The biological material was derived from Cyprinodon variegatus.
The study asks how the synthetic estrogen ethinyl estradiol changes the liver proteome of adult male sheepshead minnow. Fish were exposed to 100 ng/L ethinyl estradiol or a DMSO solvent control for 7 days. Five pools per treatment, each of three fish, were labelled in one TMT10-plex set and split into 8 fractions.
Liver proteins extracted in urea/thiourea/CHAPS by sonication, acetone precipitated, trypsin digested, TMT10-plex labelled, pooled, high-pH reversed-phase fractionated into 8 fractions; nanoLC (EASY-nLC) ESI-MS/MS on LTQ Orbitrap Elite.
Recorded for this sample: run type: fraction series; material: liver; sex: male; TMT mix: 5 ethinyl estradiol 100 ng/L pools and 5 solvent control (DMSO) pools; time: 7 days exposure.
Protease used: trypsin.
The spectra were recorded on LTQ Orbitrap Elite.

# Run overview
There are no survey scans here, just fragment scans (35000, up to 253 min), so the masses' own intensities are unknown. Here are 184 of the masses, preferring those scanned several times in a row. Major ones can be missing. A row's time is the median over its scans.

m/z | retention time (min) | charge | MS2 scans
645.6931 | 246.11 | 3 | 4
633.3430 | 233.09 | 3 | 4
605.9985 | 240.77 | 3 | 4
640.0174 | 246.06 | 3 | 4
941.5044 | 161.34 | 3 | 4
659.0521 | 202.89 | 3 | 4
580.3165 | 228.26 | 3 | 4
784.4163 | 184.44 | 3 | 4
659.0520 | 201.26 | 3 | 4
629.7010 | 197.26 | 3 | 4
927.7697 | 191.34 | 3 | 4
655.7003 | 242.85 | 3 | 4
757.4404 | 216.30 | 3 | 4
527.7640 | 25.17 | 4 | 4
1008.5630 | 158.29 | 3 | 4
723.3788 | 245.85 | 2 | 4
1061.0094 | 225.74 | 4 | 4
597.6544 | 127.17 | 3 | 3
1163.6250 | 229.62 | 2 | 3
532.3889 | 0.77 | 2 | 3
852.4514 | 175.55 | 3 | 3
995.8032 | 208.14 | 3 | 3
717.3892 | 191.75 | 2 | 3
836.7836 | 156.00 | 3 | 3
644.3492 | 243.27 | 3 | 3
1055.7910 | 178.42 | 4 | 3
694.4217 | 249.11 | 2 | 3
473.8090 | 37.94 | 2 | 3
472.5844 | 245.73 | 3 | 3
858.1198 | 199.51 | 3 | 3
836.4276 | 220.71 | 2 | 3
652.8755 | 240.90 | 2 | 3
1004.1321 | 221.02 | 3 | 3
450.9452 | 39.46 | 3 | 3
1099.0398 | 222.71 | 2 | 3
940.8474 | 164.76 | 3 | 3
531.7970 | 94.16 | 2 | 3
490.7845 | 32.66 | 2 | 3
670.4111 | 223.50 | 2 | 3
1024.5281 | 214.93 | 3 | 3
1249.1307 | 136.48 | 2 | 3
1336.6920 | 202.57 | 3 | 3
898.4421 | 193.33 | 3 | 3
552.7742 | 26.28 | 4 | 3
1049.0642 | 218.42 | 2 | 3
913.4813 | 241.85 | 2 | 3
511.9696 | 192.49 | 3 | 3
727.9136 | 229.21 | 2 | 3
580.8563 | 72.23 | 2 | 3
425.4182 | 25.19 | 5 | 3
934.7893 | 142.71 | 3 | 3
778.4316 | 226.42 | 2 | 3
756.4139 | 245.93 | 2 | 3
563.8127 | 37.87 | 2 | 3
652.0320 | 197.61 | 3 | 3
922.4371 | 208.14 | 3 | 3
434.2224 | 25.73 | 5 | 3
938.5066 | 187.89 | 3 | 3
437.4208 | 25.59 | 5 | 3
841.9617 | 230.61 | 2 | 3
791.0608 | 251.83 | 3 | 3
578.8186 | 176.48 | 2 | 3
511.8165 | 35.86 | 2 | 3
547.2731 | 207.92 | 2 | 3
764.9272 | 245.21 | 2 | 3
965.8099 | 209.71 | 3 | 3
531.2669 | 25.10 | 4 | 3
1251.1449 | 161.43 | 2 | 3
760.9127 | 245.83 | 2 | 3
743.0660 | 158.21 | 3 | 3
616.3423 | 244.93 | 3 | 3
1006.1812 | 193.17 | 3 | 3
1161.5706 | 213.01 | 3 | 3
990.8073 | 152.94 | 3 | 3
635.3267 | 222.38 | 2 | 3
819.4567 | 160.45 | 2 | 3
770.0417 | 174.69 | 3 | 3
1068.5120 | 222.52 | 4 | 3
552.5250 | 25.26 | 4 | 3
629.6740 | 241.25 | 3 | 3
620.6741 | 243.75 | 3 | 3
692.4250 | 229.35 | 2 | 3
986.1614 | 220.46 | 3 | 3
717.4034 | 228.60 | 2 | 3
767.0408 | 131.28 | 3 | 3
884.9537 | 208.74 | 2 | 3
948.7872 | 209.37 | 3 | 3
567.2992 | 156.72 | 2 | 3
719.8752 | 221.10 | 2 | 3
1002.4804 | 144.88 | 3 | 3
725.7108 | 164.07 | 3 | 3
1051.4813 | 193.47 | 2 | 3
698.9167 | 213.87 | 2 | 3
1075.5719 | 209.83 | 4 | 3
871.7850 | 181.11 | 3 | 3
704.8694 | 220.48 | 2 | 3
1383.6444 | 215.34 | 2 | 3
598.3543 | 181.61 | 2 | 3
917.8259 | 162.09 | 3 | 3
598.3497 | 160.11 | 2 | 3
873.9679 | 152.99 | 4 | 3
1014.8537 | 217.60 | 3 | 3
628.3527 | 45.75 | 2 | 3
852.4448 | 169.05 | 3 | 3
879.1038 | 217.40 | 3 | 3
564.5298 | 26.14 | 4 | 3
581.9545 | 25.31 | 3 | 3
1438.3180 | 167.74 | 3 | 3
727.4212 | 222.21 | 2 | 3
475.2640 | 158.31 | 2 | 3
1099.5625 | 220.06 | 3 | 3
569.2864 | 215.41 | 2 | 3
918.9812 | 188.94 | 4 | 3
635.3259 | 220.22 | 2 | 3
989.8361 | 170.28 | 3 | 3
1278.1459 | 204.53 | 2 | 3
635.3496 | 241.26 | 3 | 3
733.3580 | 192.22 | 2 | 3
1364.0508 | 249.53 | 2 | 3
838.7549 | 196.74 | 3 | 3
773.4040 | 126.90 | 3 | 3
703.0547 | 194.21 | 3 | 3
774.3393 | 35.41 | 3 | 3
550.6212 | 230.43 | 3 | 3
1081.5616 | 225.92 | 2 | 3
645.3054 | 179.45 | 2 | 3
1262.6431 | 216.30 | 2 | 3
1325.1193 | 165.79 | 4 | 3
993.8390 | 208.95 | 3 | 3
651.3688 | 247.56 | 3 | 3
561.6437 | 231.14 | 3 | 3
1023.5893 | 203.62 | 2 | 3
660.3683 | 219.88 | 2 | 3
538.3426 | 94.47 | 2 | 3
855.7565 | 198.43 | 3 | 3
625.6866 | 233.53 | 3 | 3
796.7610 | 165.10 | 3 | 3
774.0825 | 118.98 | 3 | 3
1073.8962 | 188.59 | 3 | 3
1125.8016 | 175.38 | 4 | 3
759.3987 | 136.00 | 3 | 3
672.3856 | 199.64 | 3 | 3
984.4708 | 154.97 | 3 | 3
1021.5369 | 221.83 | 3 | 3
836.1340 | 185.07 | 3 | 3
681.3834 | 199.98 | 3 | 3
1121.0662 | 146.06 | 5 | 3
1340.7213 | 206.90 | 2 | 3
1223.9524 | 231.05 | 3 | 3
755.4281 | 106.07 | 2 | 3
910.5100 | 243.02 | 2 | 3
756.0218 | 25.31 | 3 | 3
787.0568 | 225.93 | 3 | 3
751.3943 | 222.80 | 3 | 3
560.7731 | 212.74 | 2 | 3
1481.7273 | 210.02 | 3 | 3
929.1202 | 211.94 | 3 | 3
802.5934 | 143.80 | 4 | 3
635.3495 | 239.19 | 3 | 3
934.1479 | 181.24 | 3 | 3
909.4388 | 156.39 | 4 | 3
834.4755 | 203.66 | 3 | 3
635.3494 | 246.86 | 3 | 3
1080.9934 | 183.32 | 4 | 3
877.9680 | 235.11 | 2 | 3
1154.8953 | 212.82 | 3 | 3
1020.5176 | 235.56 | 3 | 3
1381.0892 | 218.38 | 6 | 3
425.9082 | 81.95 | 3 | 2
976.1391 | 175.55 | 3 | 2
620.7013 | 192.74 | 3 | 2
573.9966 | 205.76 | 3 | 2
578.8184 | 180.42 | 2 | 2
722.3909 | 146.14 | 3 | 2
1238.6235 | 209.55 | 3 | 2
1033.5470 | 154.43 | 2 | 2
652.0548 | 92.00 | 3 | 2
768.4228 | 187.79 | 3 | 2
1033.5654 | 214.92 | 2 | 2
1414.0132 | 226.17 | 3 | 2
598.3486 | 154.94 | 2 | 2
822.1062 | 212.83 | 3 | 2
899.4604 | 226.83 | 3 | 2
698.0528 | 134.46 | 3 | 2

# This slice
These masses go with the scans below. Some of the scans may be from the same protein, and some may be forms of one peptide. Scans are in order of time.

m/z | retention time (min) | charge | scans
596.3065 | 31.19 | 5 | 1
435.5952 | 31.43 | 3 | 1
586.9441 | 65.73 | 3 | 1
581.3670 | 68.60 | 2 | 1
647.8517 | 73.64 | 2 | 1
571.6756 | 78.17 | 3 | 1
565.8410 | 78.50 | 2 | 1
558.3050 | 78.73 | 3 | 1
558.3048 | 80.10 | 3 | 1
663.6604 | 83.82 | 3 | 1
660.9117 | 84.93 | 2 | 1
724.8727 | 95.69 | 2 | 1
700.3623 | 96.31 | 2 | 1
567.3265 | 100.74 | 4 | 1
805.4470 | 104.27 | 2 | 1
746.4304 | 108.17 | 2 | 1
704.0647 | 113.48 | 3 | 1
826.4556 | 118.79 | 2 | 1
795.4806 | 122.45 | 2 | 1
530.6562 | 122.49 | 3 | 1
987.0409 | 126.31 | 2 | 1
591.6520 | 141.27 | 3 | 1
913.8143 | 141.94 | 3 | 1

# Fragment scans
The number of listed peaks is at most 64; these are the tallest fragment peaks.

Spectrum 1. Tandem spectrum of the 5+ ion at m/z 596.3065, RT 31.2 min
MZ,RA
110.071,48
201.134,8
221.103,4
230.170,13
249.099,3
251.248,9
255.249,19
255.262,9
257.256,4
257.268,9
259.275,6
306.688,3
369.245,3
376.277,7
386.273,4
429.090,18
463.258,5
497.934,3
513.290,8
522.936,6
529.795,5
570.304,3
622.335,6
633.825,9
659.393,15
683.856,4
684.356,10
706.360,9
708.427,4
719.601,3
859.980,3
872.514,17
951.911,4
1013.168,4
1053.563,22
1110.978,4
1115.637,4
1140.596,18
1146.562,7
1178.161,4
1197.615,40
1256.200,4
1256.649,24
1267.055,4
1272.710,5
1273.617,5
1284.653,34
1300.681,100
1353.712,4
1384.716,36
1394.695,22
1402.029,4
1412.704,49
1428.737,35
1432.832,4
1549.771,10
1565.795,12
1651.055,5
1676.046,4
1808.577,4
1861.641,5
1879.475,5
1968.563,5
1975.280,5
Ion assignments:
110.071 imm(H)
230.170 intact tag
306.688 b3++
376.277 y1
386.273 b1
463.258 b6++
529.795 y8++
622.335 y10++
633.825 b10-H2O++
659.393 y4
706.360 y12-NH3++
872.514 y6
1053.563 b7
1140.596 b8
1197.615 b9
1256.649 a10
1284.653 b10
1300.681 y11
1384.716 a11
1394.695 b11-H2O
1412.704 b11
1428.737 y12
1549.771 b12
1565.795 y13
Peptide candidates: {"[TMT6plex]-RPEQQGQSGSQHQGGQGEGRPADK[TMT6plex]": "very high, 99%"}

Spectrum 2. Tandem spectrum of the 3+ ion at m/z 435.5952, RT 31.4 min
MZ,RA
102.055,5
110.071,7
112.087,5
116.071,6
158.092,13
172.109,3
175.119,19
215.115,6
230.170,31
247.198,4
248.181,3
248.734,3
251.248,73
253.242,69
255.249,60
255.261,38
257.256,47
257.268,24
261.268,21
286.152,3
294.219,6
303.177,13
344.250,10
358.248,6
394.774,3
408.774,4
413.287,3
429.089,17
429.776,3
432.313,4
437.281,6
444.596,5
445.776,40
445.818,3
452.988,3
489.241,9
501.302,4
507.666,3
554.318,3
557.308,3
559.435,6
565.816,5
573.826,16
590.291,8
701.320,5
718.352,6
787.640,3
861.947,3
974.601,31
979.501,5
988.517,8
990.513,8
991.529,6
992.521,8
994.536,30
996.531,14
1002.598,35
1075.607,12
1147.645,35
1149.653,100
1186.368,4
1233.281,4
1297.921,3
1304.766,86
Ion assignments:
102.055 imm(E)
112.087 imm(R-NH3)
158.092 y1-NH3
175.119 y1
215.115 y2-NH3
230.170 intact tag
286.152 y3-NH3
294.219 b1++
303.177 y3
358.248 b2++
408.774 b3++
437.281 b4++
489.241 y5
559.435 a1
590.291 y6
701.320 y7-NH3
718.352 y7
974.601 a5
1002.598 b5
1304.766 precursor
Peptide candidates: {"[TMT6plex]-K[TMT6plex]QTGEAGR": "high, 90%"}

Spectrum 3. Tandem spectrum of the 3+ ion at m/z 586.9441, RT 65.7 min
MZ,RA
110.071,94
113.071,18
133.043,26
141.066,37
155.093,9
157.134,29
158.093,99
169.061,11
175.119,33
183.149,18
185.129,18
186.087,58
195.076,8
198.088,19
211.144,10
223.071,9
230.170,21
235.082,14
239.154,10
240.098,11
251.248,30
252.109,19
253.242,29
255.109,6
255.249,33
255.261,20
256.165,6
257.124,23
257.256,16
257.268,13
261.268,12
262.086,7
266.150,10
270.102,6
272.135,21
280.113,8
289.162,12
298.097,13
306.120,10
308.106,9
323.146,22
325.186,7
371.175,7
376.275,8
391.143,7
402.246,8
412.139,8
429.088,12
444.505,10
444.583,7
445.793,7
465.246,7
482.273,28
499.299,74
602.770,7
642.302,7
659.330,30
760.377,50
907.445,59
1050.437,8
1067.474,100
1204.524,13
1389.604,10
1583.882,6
Ion assignments:
110.071 imm(H)
133.043 imm(C(cam))
157.134 int AI-CO
158.093 a2
169.061 b2-NH3
175.119 y1
183.149 int PI-CO
185.129 int AI
186.087 b2
211.144 int PI
240.098 b3-NH3
252.109 int NH
256.165 int AAI
257.124 b3
262.086 int TC[Carbamidomethyl]
270.102 int HC[Carbamidomethyl]-CO
272.135 y2-NH3
280.113 int C[Carbamidomethyl]F-CO
289.162 y2
298.097 int HC[Carbamidomethyl]
308.106 int C[Carbamidomethyl]F
323.146 int ANH
325.186 int PIN
371.175 int C[Carbamidomethyl]PI
402.246 y3
412.139 int NHC[Carbamidomethyl]
482.273 y4-NH3
499.299 y4
602.770 y9++
642.302 y5-NH3
659.330 y5
760.377 y6
907.445 y7
1067.474 y8
1204.524 y9
1389.604 y11
Peptide candidates: {"NAAIANHC[Carbamidomethyl]FTC[Carbamidomethyl]PINR": "very high, 99%"}

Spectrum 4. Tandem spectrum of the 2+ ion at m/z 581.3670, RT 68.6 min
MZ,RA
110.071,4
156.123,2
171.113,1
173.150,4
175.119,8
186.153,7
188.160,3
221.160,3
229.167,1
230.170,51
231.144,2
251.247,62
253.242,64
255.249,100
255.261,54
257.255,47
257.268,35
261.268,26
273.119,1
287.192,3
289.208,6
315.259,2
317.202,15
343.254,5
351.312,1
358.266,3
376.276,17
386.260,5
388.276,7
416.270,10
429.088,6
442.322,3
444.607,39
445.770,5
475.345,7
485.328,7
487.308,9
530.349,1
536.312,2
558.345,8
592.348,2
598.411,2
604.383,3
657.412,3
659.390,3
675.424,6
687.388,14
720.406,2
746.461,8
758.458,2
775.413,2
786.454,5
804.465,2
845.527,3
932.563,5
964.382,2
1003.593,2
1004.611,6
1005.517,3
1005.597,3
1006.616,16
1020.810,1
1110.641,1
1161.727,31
Ion assignments:
230.170 intact tag
289.208 a1
317.202 b1
358.266 y1-H2O
376.276 y1
388.276 a2
416.270 b2
475.345 y2
487.308 b3
530.349 a4
558.345 b4
604.383 y3
657.412 y4-H2O
659.390 a5
675.424 y4
687.388 b5
746.461 y5
758.458 a6
786.454 b6
845.527 y6
1161.727 precursor
Peptide candidates: {"[TMT6plex]-SVAAEVK[TMT6plex]": "high, 90%"}

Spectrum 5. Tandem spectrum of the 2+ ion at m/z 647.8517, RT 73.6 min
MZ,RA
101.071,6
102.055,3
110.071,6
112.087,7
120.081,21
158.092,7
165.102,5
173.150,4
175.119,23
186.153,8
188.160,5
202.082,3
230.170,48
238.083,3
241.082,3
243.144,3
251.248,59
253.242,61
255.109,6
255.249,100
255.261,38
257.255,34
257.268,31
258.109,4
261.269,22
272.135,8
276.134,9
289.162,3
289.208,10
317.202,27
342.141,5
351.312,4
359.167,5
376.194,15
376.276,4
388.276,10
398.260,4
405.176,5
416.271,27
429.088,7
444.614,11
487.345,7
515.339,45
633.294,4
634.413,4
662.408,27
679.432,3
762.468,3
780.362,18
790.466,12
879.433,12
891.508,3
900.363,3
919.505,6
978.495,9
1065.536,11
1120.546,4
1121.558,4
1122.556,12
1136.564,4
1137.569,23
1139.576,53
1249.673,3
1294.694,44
Ion assignments:
101.071 imm(Q)
102.055 imm(E)
112.087 imm(R-NH3)
120.081 imm(F)
158.092 y1-NH3
175.119 y1
230.170 intact tag
272.135 y2-NH3
289.162 y2
289.208 a1
317.202 b1
359.167 y3-NH3
376.194 y3
388.276 a2
398.260 b2-H2O
405.176 int FQE
416.271 b2
487.345 a3
515.339 b3
633.294 y5
634.413 a4
662.408 b4
762.468 a5
780.362 y6
790.466 b5
879.433 y7
891.508 a6
919.505 b6
978.495 y8
1294.694 precursor
Peptide candidates: {"[TMT6plex]-SVVFQESNR": "very high, 99%"}

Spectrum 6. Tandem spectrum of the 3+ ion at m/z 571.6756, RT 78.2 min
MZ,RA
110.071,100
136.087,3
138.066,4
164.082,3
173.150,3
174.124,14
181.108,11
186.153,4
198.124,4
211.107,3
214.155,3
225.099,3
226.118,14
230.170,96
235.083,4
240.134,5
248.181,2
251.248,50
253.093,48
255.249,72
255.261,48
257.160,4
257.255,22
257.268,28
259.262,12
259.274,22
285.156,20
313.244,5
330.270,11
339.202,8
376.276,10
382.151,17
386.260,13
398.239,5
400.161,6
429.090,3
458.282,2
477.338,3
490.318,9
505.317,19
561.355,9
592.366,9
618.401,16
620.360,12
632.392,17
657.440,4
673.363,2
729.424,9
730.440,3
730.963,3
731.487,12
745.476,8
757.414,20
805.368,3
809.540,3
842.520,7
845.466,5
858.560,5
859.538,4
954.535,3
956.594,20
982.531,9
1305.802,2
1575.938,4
Ion assignments:
110.071 imm(H)
225.099 a2
230.170 intact tag
235.083 b2-H2O
253.093 b2
339.202 int PQI
382.151 b3-H2O
400.161 b3
505.317 y2
618.401 y3
620.360 int DFK[TMT6plex]
657.440 y7++
729.424 a4
730.440 int FK[TMT6plex]PQ
730.963 y8++
731.487 y4
757.414 b4
809.540 int PQIIK[TMT6plex]
842.520 y5-NH3
859.538 y5
954.535 a6
956.594 y6
982.531 b6
1575.938 y9
Peptide candidates: {"HDFK[TMT6plex]PQIIK[TMT6plex]E": "very high, 99%"}

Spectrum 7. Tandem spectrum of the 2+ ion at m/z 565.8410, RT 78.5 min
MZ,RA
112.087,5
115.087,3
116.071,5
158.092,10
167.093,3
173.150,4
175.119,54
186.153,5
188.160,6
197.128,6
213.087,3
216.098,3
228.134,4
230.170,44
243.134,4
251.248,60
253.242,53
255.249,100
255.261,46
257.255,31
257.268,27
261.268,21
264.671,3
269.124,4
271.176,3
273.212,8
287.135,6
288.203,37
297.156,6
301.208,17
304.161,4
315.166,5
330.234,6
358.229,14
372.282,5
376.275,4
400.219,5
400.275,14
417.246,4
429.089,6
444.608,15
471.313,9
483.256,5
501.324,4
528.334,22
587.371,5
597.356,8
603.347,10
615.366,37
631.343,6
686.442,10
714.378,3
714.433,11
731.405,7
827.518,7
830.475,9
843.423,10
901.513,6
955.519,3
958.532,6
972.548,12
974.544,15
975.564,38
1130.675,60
Ion assignments:
112.087 imm(R-NH3)
158.092 y1-NH3
175.119 y1
230.170 intact tag
273.212 a1
287.135 y2-NH3
297.156 int VQS-H2O
301.208 b1
304.161 y2
315.166 int VQS
372.282 a2
400.219 y3-NH3
400.275 b2
417.246 y3
528.334 b3
587.371 a4
597.356 b4-H2O
603.347 y5
615.366 b4
686.442 a5
714.378 y6-NH3
714.433 b5
731.405 y6
827.518 b6
830.475 y7
1130.675 precursor
Peptide candidates: {"[TMT6plex]-AVQSVLER": "very high, 99%"}

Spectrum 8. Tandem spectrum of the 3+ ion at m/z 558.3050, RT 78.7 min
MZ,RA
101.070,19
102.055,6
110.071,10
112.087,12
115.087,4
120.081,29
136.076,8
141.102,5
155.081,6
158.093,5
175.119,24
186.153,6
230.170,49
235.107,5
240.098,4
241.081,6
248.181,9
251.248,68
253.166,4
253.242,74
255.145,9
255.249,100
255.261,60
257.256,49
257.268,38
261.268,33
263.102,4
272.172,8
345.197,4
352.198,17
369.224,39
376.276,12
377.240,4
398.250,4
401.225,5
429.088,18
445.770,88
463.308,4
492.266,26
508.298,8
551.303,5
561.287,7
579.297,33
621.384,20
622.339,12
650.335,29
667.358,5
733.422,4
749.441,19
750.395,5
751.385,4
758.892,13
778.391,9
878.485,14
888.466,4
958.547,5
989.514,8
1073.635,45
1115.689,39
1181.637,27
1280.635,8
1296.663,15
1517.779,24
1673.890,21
Ion assignments:
101.070 imm(Q)
102.055 imm(E)
112.087 imm(R-NH3)
120.081 imm(F)
158.093 y1-NH3
175.119 y1
230.170 intact tag
255.145 y2-NH3
272.172 y2
352.198 y3-NH3
369.224 y3
377.240 b1
398.250 int QLR
492.266 b2
508.298 y4-NH3
551.303 a3
561.287 b3-H2O
579.297 b3
621.384 y5-NH3
622.339 a4
650.335 b4
749.441 y6-NH3
750.395 a5
778.391 b5
878.485 y7-NH3
1181.637 y10
1296.663 y11
Peptide candidates: {"[TMT6plex]-FDSAQEQLRPPR": "very high, 99%"}

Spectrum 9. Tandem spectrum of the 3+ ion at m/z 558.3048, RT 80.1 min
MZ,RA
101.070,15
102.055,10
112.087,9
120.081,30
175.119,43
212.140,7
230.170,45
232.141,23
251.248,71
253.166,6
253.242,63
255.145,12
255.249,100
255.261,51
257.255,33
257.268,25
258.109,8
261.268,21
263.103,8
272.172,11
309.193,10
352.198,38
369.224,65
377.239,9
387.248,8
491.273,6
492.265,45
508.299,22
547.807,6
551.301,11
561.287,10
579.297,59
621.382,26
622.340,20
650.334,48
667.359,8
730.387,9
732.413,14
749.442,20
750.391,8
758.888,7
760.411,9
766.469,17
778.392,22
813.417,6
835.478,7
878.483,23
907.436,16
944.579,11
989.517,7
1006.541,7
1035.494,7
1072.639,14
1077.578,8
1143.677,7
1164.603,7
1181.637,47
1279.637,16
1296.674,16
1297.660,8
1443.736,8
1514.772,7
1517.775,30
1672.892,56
The same precursor as scan 8. The peaks in common include that scan's b3, b4, b5, y1, y2, y3, y10 and y11.
Ion assignments:
101.070 imm(Q)
102.055 imm(E)
112.087 imm(R-NH3)
120.081 imm(F)
175.119 y1
230.170 intact tag
255.145 y2-NH3
258.109 int QE
272.172 y2
352.198 y3-NH3
369.224 y3
377.239 b1
492.265 b2
508.299 y4-NH3
547.807 y9++
551.301 a3
561.287 b3-H2O
579.297 b3
621.382 y5-NH3
622.340 a4
650.334 b4
749.442 y6-NH3
766.469 y6
778.392 b5
878.483 y7-NH3
907.436 b6
1006.541 y8-NH3
1035.494 b7
1077.578 y9-NH3
1164.603 y10-NH3
1181.637 y10
1279.637 y11-NH3
1296.674 y11
1672.892 precursor
Peptide candidates: {"[TMT6plex]-FDSAQEQLRPPR": "very high, 99%"}

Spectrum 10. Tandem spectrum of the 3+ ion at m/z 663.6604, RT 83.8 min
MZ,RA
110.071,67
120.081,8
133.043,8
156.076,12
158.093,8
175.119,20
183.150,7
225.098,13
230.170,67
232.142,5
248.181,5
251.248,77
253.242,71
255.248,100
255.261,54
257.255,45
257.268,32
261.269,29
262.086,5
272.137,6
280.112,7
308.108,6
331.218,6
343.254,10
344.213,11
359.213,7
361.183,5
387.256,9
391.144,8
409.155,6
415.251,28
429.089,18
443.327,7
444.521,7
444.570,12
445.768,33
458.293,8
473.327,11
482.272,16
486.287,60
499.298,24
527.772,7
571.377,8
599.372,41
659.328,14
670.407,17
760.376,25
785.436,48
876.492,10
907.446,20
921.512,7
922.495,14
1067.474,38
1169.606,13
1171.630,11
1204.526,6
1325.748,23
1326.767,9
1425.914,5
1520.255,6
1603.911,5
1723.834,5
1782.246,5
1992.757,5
Compared with scan 3, the neutral mass is about 230.15 Da heavier. Shared peaks include scan 3's y1, y4, y5, y6, y7, y8 and y9.
Ion assignments:
110.071 imm(H)
120.081 imm(F)
133.043 imm(C(cam))
158.093 y1-NH3
175.119 y1
230.170 intact tag
272.137 y2-NH3
344.213 b1
387.256 a2
391.144 int C[Carbamidomethyl]FT-H2O
409.155 int C[Carbamidomethyl]FT
415.251 b2
458.293 a3
482.272 y4-NH3
486.287 b3
499.298 y4
571.377 a4
599.372 b4
659.328 y5
670.407 b5
760.376 y6
785.436 b6
907.446 y7
922.495 b7
1067.474 y8
1204.526 y9
Peptide candidates: {"[TMT6plex]-NAAIAN[Deamidated]HC[Carbamidomethyl]FTC[Carbamidomethyl]PINR": "high, 90%"}

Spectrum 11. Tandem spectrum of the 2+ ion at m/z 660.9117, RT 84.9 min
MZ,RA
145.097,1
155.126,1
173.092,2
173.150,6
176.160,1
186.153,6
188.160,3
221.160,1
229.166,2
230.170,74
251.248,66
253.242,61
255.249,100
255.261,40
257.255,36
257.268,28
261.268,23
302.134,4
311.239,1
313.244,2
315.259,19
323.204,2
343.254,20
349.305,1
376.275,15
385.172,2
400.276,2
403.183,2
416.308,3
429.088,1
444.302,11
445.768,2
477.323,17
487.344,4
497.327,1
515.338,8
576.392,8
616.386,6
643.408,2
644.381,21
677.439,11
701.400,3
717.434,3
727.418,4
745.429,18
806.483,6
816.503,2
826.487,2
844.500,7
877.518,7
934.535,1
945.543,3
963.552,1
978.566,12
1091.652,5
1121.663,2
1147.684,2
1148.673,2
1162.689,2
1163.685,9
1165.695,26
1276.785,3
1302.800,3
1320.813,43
Ion assignments:
230.170 intact tag
302.134 int TAE
315.259 a1
343.254 b1
376.275 y1
403.183 int TAET
416.308 a2
444.302 b2
477.323 y2
487.344 a3
497.327 b3-H2O
515.338 b3
576.392 y3
616.386 a4
644.381 b4
677.439 y4
717.434 a5
727.418 b5-H2O
745.429 b5
806.483 y5
816.503 a6
826.487 b6-H2O
844.500 b6
877.518 y6
945.543 b7
978.566 y7
1320.813 precursor
Peptide candidates: {"[TMT6plex]-LTAETVTK[TMT6plex]": "very high, 99%"}

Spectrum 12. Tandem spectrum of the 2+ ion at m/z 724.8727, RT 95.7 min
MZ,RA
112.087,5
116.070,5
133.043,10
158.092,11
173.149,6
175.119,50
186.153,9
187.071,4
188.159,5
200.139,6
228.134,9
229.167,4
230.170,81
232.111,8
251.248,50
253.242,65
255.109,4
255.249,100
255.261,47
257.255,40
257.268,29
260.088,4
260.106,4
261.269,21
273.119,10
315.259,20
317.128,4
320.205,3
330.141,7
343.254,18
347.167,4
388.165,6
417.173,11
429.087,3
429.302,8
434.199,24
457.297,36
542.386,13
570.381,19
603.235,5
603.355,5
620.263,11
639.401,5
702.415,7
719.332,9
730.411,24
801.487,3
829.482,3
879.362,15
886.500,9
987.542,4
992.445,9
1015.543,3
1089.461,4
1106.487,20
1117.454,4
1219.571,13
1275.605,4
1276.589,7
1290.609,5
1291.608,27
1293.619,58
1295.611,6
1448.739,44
Ion assignments:
112.087 imm(R-NH3)
133.043 imm(C(cam))
158.092 y1-NH3
175.119 y1
230.170 intact tag
260.088 int SGD
273.119 y2-NH3
315.259 a1
317.128 int C[Carbamidomethyl]VG
330.141 y3-NH3
343.254 b1
347.167 y3
388.165 int NIC[Carbamidomethyl]
417.173 y4-NH3
429.302 a2
434.199 y4
457.297 b2
542.386 a3
570.381 b3
603.235 y6-NH3
620.263 y6
702.415 a4
719.332 y7
730.411 b4
801.487 a5
829.482 b5
879.362 y8
886.500 b6
987.542 a7
992.445 y9
1015.543 b7
1089.461 y10-NH3
1106.487 y10
1448.739 precursor
Peptide candidates: {"[TMT6plex]-LNIC[Carbamidomethyl]VGESGDR": "very high, 99%"}

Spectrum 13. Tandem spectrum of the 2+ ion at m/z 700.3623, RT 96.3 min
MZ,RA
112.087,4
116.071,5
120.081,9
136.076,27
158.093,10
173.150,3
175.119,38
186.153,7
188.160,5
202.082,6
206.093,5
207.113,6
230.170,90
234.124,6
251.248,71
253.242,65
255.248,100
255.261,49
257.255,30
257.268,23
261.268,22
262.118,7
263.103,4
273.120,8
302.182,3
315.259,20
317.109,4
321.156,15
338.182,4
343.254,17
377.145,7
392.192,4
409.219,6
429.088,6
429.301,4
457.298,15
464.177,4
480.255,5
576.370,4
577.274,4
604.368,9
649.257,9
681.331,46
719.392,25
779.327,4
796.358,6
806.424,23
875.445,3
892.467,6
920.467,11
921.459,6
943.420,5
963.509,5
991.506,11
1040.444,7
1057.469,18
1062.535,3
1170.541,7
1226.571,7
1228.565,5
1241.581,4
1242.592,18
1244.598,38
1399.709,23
Ion assignments:
112.087 imm(R-NH3)
120.081 imm(F)
136.076 imm(Y)
158.093 y1-NH3
175.119 y1
230.170 intact tag
273.120 int SNA
315.259 a1
317.109 int DSN
321.156 y2-NH3
338.182 y2
343.254 b1
377.145 int NFD
392.192 y3-NH3
409.219 y3
429.301 a2
457.298 b2
464.177 int NFDS
480.255 y4
576.370 a3
577.274 y5-NH3
604.368 b3
681.331 y6
719.392 b4
779.327 y7-NH3
796.358 y7
806.424 b5
892.467 a6
920.467 b6
943.420 y8
963.509 a7
991.506 b7
1040.444 y9-NH3
1057.469 y9
1062.535 b8
1399.709 precursor
Peptide candidates: {"[TMT6plex]-INFDSNAAYR": "very high, 99%"}

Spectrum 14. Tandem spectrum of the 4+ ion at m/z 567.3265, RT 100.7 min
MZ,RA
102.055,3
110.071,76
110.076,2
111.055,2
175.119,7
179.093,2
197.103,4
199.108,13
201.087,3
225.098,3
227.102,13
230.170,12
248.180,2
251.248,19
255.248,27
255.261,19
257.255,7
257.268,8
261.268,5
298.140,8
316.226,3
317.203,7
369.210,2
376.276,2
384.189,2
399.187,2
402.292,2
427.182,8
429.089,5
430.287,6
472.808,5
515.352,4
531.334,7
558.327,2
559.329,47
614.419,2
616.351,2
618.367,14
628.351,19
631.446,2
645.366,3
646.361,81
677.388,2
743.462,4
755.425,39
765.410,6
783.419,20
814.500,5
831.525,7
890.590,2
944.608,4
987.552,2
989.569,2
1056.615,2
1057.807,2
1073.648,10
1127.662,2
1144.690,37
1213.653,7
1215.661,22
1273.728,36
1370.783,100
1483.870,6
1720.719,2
Ion assignments:
102.055 imm(E)
110.071 imm(H)
175.119 y1
197.103 int SH-CO
199.108 int PE-CO
201.087 int EA
225.098 int SH
227.102 int PE
230.170 intact tag
298.140 int PEA
316.226 y3++
317.203 b1
402.292 a2
427.182 int PEAE
430.287 b2
472.808 y6++
515.352 y2-NH3
531.334 a3
559.329 b3
614.419 y3-NH3
618.367 a4
628.351 b4-H2O
631.446 y3
646.361 b4
677.388 y10-NH3++
743.462 y4-NH3
755.425 a5
765.410 b5-H2O
783.419 b5
814.500 y5-NH3
831.525 y5
944.608 y6
1073.648 y7
1127.662 y8-NH3
1144.690 y8
1273.728 y9
1370.783 y10
1483.870 y11
Peptide candidates: {"[TMT6plex]-SLESHLPEAELAEVK[TMT6plex]R": "very high, 99%"}

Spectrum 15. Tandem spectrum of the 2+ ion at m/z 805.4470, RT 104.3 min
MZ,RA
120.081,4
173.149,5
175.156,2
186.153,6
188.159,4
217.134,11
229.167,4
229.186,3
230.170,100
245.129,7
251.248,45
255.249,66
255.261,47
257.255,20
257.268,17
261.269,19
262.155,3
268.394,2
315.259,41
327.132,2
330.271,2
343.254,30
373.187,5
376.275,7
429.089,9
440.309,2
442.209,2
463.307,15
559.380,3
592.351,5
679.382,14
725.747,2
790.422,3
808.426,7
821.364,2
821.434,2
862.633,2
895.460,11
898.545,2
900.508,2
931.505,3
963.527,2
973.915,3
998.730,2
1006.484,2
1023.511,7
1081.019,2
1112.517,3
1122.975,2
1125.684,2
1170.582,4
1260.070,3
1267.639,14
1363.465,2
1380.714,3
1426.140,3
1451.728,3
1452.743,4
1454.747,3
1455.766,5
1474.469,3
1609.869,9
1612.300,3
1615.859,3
Ion assignments:
120.081 imm(F)
230.170 intact tag
315.259 a1
343.254 b1
373.187 int PFQ
376.275 y1
440.309 b2
463.307 y2
559.380 a3
592.351 y3
679.382 y4
790.422 y5-H2O
808.426 y5
895.460 y6
931.505 b6
1006.484 y7-NH3
1023.511 y7
1170.582 y8
1267.639 y9
Peptide candidates: {"[TMT6plex]-LPFQSESESK[TMT6plex]": "very high, 99%"}

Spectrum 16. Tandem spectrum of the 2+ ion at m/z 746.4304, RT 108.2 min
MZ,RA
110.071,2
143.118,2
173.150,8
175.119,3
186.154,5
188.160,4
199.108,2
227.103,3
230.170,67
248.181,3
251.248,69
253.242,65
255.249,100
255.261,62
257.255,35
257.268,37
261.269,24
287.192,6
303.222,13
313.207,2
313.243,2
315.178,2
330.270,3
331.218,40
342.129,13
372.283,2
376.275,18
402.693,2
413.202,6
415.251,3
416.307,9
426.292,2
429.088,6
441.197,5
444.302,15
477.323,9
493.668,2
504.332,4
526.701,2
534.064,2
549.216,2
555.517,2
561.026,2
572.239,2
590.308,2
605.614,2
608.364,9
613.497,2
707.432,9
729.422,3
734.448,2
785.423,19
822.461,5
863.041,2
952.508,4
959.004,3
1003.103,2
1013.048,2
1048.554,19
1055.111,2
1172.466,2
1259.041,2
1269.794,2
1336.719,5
Ion assignments:
230.170 intact tag
303.222 a1
331.218 b1
342.129 int PED
376.275 y1
416.307 a2
426.292 b2-H2O
441.197 int PEDV
444.302 b2
477.323 y2
572.239 int PEDVM
608.364 y3
707.432 y4
785.423 b5
822.461 y5
1048.554 y7
Peptide candidates: {"[TMT6plex]-TLPEDVMTK[TMT6plex]": "very high, 99%"}

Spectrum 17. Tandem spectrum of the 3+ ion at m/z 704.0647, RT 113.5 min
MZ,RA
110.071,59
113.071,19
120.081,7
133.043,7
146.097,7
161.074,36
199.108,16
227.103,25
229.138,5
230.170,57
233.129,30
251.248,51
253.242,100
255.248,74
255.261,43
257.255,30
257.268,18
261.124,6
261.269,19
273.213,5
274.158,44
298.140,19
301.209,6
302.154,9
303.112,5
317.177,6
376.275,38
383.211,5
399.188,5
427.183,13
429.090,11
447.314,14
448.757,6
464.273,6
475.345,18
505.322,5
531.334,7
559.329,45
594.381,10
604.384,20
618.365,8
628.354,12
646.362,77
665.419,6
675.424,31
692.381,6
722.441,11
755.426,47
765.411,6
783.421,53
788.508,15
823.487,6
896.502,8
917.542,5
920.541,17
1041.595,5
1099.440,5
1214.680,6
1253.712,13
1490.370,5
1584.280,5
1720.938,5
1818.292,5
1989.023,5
Relative to scan 14, this peptide measures about 156.10 Da lighter. Recurring here: scan 14's b3, b4 and b5. Moved by the same mass: that scan's y3 to 475.345 (y2 here), y5 to 675.424 (y4 here), y6 to 788.508 (y5 here), y7 to 917.542 (y6 here), y10 to 1214.680 (y9 here).
Ion assignments:
110.071 imm(H)
230.170 intact tag
298.140 int PEA
376.275 y1
383.211 b5-H2O++
427.183 int PEAE
448.757 b6++
475.345 y2
531.334 a3
559.329 b3
604.384 y3
618.365 a4
628.354 b4-H2O
646.362 b4
675.424 y4
755.426 a5
765.411 b5-H2O
783.421 b5
788.508 y5
896.502 b6
917.542 y6
1214.680 y9
Peptide candidates: {"[TMT6plex]-SLESHLPEAELAEVK[TMT6plex]": "very high, 99%"}

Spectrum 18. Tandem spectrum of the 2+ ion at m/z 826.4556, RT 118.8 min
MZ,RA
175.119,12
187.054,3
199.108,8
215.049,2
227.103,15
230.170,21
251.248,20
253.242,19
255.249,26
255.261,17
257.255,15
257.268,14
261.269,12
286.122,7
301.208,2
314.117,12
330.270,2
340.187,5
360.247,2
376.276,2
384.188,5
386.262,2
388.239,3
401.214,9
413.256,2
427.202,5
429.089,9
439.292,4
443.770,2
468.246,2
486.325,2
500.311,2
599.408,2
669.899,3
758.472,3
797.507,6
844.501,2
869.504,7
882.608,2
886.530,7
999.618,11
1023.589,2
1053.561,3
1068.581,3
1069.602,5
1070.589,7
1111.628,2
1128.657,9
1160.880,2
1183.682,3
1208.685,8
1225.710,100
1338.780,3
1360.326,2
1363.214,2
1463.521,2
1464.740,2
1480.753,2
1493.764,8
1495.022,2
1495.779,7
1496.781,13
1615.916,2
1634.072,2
Ion assignments: nothing assigned
Peptide candidates: no reliable match

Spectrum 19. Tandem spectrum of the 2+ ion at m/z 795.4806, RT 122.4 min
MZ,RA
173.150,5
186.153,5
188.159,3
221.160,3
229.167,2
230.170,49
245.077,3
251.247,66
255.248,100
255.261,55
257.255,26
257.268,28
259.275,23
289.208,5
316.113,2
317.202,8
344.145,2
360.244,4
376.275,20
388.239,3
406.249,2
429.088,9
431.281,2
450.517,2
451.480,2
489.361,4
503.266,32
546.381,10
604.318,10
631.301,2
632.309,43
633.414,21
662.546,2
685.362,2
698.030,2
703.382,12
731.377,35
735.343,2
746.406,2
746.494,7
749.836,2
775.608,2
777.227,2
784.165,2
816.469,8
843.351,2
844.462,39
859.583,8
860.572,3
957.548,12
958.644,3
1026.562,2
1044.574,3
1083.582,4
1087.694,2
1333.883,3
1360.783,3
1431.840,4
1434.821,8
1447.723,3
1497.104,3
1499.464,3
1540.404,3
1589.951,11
Ion assignments:
230.170 intact tag
289.208 a1
316.113 int ADE
317.202 b1
344.145 int DEV
360.244 a2
376.275 y1
388.239 b2
489.361 y2
503.266 b3
546.381 y3
604.318 a4
632.309 b4
633.414 y4
703.382 a5
731.377 b5
746.494 y5
816.469 a6
844.462 b6
859.583 y6
957.548 b7
958.644 y7
1026.562 b8-H2O
1044.574 b8
1083.582 b9-H2O
1087.694 y8
1589.951 precursor
Peptide candidates: {"[TMT6plex]-SADEVLISGIK[TMT6plex]": "very high, 99%"}

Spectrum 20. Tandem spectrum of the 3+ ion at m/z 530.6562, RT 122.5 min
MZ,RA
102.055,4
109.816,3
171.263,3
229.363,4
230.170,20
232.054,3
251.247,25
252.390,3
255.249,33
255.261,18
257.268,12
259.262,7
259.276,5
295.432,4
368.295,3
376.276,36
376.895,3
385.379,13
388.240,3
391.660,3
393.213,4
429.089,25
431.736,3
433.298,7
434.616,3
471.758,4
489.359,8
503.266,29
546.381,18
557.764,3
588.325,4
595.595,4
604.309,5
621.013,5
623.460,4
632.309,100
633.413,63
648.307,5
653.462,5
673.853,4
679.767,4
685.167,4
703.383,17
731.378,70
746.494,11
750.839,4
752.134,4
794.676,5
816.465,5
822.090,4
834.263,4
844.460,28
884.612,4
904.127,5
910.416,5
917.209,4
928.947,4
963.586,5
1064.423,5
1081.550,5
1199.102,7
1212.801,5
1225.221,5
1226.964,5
The same neutral mass as scan 19, at another charge and at about the same time. The peaks in common include that scan's b4, b5, b6, y1, y2, y3, y4 and y5.
Ion assignments:
102.055 imm(E)
230.170 intact tag
376.276 y1
388.240 b2
489.359 y2
503.266 b3
546.381 y3
632.309 b4
633.413 y4
703.383 a5
731.378 b5
746.494 y5
816.465 a6
844.460 b6
Peptide candidates: {"[TMT6plex]-SADEVLISGIK[TMT6plex]": "very high, 99%"}

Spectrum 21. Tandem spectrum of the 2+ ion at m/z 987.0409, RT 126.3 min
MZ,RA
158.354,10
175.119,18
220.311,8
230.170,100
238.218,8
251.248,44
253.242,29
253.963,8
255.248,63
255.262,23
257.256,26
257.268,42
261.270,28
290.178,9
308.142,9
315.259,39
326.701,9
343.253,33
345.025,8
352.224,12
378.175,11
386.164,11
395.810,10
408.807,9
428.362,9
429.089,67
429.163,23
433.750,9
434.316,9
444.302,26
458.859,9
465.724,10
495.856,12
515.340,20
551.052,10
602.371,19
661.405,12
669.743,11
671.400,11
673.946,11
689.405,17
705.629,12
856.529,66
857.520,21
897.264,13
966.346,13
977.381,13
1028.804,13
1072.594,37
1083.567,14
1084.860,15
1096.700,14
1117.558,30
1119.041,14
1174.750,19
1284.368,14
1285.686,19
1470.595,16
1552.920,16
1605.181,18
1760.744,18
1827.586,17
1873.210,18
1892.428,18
Ion assignments:
175.119 y1
230.170 intact tag
315.259 a1
343.253 b1
429.163 int PDTD
444.302 b2
515.340 b3
602.371 b4
661.405 a5
671.400 b5-H2O
689.405 b5
856.529 y8
1072.594 y10
1117.558 b9
Peptide candidates: {"[TMT6plex]-ITASSPDTDLPTVTGLR": "very high, 99%"}

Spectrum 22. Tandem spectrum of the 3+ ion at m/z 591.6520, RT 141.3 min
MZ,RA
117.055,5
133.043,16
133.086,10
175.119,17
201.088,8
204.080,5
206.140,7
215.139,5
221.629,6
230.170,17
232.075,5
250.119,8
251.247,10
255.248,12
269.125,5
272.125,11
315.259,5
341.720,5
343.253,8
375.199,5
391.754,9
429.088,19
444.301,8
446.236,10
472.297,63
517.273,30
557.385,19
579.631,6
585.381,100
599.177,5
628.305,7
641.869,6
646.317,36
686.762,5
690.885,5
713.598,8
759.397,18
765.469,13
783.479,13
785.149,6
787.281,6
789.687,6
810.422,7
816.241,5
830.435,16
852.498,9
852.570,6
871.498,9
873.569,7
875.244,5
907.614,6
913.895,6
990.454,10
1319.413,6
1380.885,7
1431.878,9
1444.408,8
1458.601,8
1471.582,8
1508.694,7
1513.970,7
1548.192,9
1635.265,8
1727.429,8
Ion assignments:
133.043 imm(C(cam))
175.119 y1
201.088 int EA
204.080 int C[Carbamidomethyl]A-CO
230.170 intact tag
232.075 int C[Carbamidomethyl]A
272.125 int EAA
315.259 a1
343.253 b1
375.199 y3
444.301 a2
446.236 y4
472.297 b2
517.273 y5
557.385 a3
585.381 b3
628.305 y6-H2O
646.317 y6
759.397 y7
765.469 b5-H2O
783.479 b5
830.435 y8
Peptide candidates: {"[TMT6plex]-LELPTC[Carbamidomethyl]AIEAAAER": "very high, 99%"}

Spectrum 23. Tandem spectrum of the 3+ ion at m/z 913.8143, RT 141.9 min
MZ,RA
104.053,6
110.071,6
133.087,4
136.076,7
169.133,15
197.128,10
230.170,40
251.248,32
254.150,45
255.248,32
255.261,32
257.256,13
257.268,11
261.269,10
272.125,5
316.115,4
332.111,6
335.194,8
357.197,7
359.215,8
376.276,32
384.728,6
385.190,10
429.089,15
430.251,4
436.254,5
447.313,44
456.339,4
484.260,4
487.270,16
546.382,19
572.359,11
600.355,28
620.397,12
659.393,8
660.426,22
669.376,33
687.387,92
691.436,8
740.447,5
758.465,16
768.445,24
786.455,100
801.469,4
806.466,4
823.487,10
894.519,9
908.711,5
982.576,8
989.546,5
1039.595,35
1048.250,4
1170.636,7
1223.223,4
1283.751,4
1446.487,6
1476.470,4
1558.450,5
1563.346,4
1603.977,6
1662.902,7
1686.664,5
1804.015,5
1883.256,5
Ion assignments:
104.053 imm(M)
136.076 imm(Y)
169.133 int VP-CO
197.128 int VP
230.170 intact tag
254.150 int PVG
316.115 int DEA
332.111 int SDE
359.215 b1
376.276 y1
385.190 int PVGM
430.251 b2
447.313 y2
484.260 int PVGMV
487.270 b3
546.382 y3
572.359 a4
600.355 b4
659.393 a5
660.426 y4
669.376 b5-H2O
687.387 b5
758.465 a6
768.445 b6-H2O
786.455 b6
806.466 y5-NH3
823.487 y5
894.519 y6
982.576 b8
1039.595 b9
1170.636 b10
Peptide candidates: {"[TMT6plex]-EAGISVPVGMVASSSDEAYNVAK[TMT6plex]": "very high, 99%"}

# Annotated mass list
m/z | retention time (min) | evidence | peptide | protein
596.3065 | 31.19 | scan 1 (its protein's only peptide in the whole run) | [TMT6plex]-RPEQQGQSGSQHQGGQGEGRPADK[TMT6plex] | SERPINE1 mRNA binding protein 1b (A0A3Q2CMB7) (rests on one peptide)
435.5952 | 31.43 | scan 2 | [TMT6plex]-K[TMT6plex]QTGEAGR | SUCLA2
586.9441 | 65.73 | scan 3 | NAAIANHC[Carbamidomethyl]FTC[Carbamidomethyl]PINR | Beta-ureidopropionase (A0A3Q2FY25)
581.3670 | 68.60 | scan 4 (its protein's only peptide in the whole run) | [TMT6plex]-SVAAEVK[TMT6plex] | Pumilio RNA-binding family member 3 (A0A3Q2DTW9) (rests on one peptide)
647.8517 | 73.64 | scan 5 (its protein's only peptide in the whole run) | [TMT6plex]-SVVFQESNR | PRPSAP1 (rests on one peptide)
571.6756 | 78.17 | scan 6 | HDFK[TMT6plex]PQIIK[TMT6plex]E | Beta-ureidopropionase (A0A3Q2FY25)
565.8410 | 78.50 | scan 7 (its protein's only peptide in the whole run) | [TMT6plex]-AVQSVLER | PROSC (rests on one peptide)
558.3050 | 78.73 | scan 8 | [TMT6plex]-FDSAQEQLRPPR | Beta-ureidopropionase (A0A3Q2FY25)
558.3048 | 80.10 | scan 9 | [TMT6plex]-FDSAQEQLRPPR | Beta-ureidopropionase (A0A3Q2FY25)
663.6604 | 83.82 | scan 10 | [TMT6plex]-NAAIAN[Deamidated]HC[Carbamidomethyl]FTC[Carbamidomethyl]PINR | Beta-ureidopropionase (A0A3Q2FY25)
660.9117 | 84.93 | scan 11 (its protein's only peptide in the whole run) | [TMT6plex]-LTAETVTK[TMT6plex] | 10 kDa heat shock protein, mitochondrial (A0A3Q2CC52) (rests on one peptide)
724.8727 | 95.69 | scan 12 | [TMT6plex]-LNIC[Carbamidomethyl]VGESGDR | Large ribosomal subunit protein uL5 (A0A3Q2DCD6)
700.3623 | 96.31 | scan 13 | [TMT6plex]-INFDSNAAYR | SUCLA2
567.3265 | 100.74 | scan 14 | [TMT6plex]-SLESHLPEAELAEVK[TMT6plex]R | Beta-ureidopropionase (A0A3Q2FY25)
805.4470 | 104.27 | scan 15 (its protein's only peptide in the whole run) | [TMT6plex]-LPFQSESESK[TMT6plex] | Cation-dependent mannose-6-phosphate receptor (A0A3Q2C6N9) (rests on one peptide)
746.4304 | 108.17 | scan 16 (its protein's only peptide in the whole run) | [TMT6plex]-TLPEDVMTK[TMT6plex] | Apoptosis inhibitor 5 (A0A3Q2DYM0) (rests on one peptide)
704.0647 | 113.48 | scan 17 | [TMT6plex]-SLESHLPEAELAEVK[TMT6plex] | Beta-ureidopropionase (A0A3Q2FY25)
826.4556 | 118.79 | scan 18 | not assigned | -
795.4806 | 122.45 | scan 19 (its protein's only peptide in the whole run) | [TMT6plex]-SADEVLISGIK[TMT6plex] | Sorting nexin (A0A3Q2CCK5) (rests on one peptide)
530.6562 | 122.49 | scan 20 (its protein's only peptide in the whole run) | [TMT6plex]-SADEVLISGIK[TMT6plex] | Sorting nexin (A0A3Q2CCK5) (rests on one peptide)
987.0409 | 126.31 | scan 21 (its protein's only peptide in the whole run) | [TMT6plex]-ITASSPDTDLPTVTGLR | Pyrroline-5-carboxylate reductase (A0A3Q2DE64) (rests on one peptide)
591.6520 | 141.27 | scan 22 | [TMT6plex]-LELPTC[Carbamidomethyl]AIEAAAER | Beta-ureidopropionase (A0A3Q2FY25)
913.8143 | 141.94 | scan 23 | [TMT6plex]-EAGISVPVGMVASSSDEAYNVAK[TMT6plex] | SUCLA2

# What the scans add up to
- Scans 2, 13 and 23: 3 peptides of Succinate--CoA ligase [ADP-forming] subunit beta, mitochondrial (SUCLA2, A0A3Q2DKI6). These scans cover residues 69-91, 146-153 and 278-287 of its 466 residues.
- Scans 3, 6, 8, 9, 10, 14, 17 and 22: 6 peptides of Beta-ureidopropionase (A0A3Q2FY25). These scans cover residues 12-27, 37-50, 59-70, 273-287 and 374-383 of its 383 residues.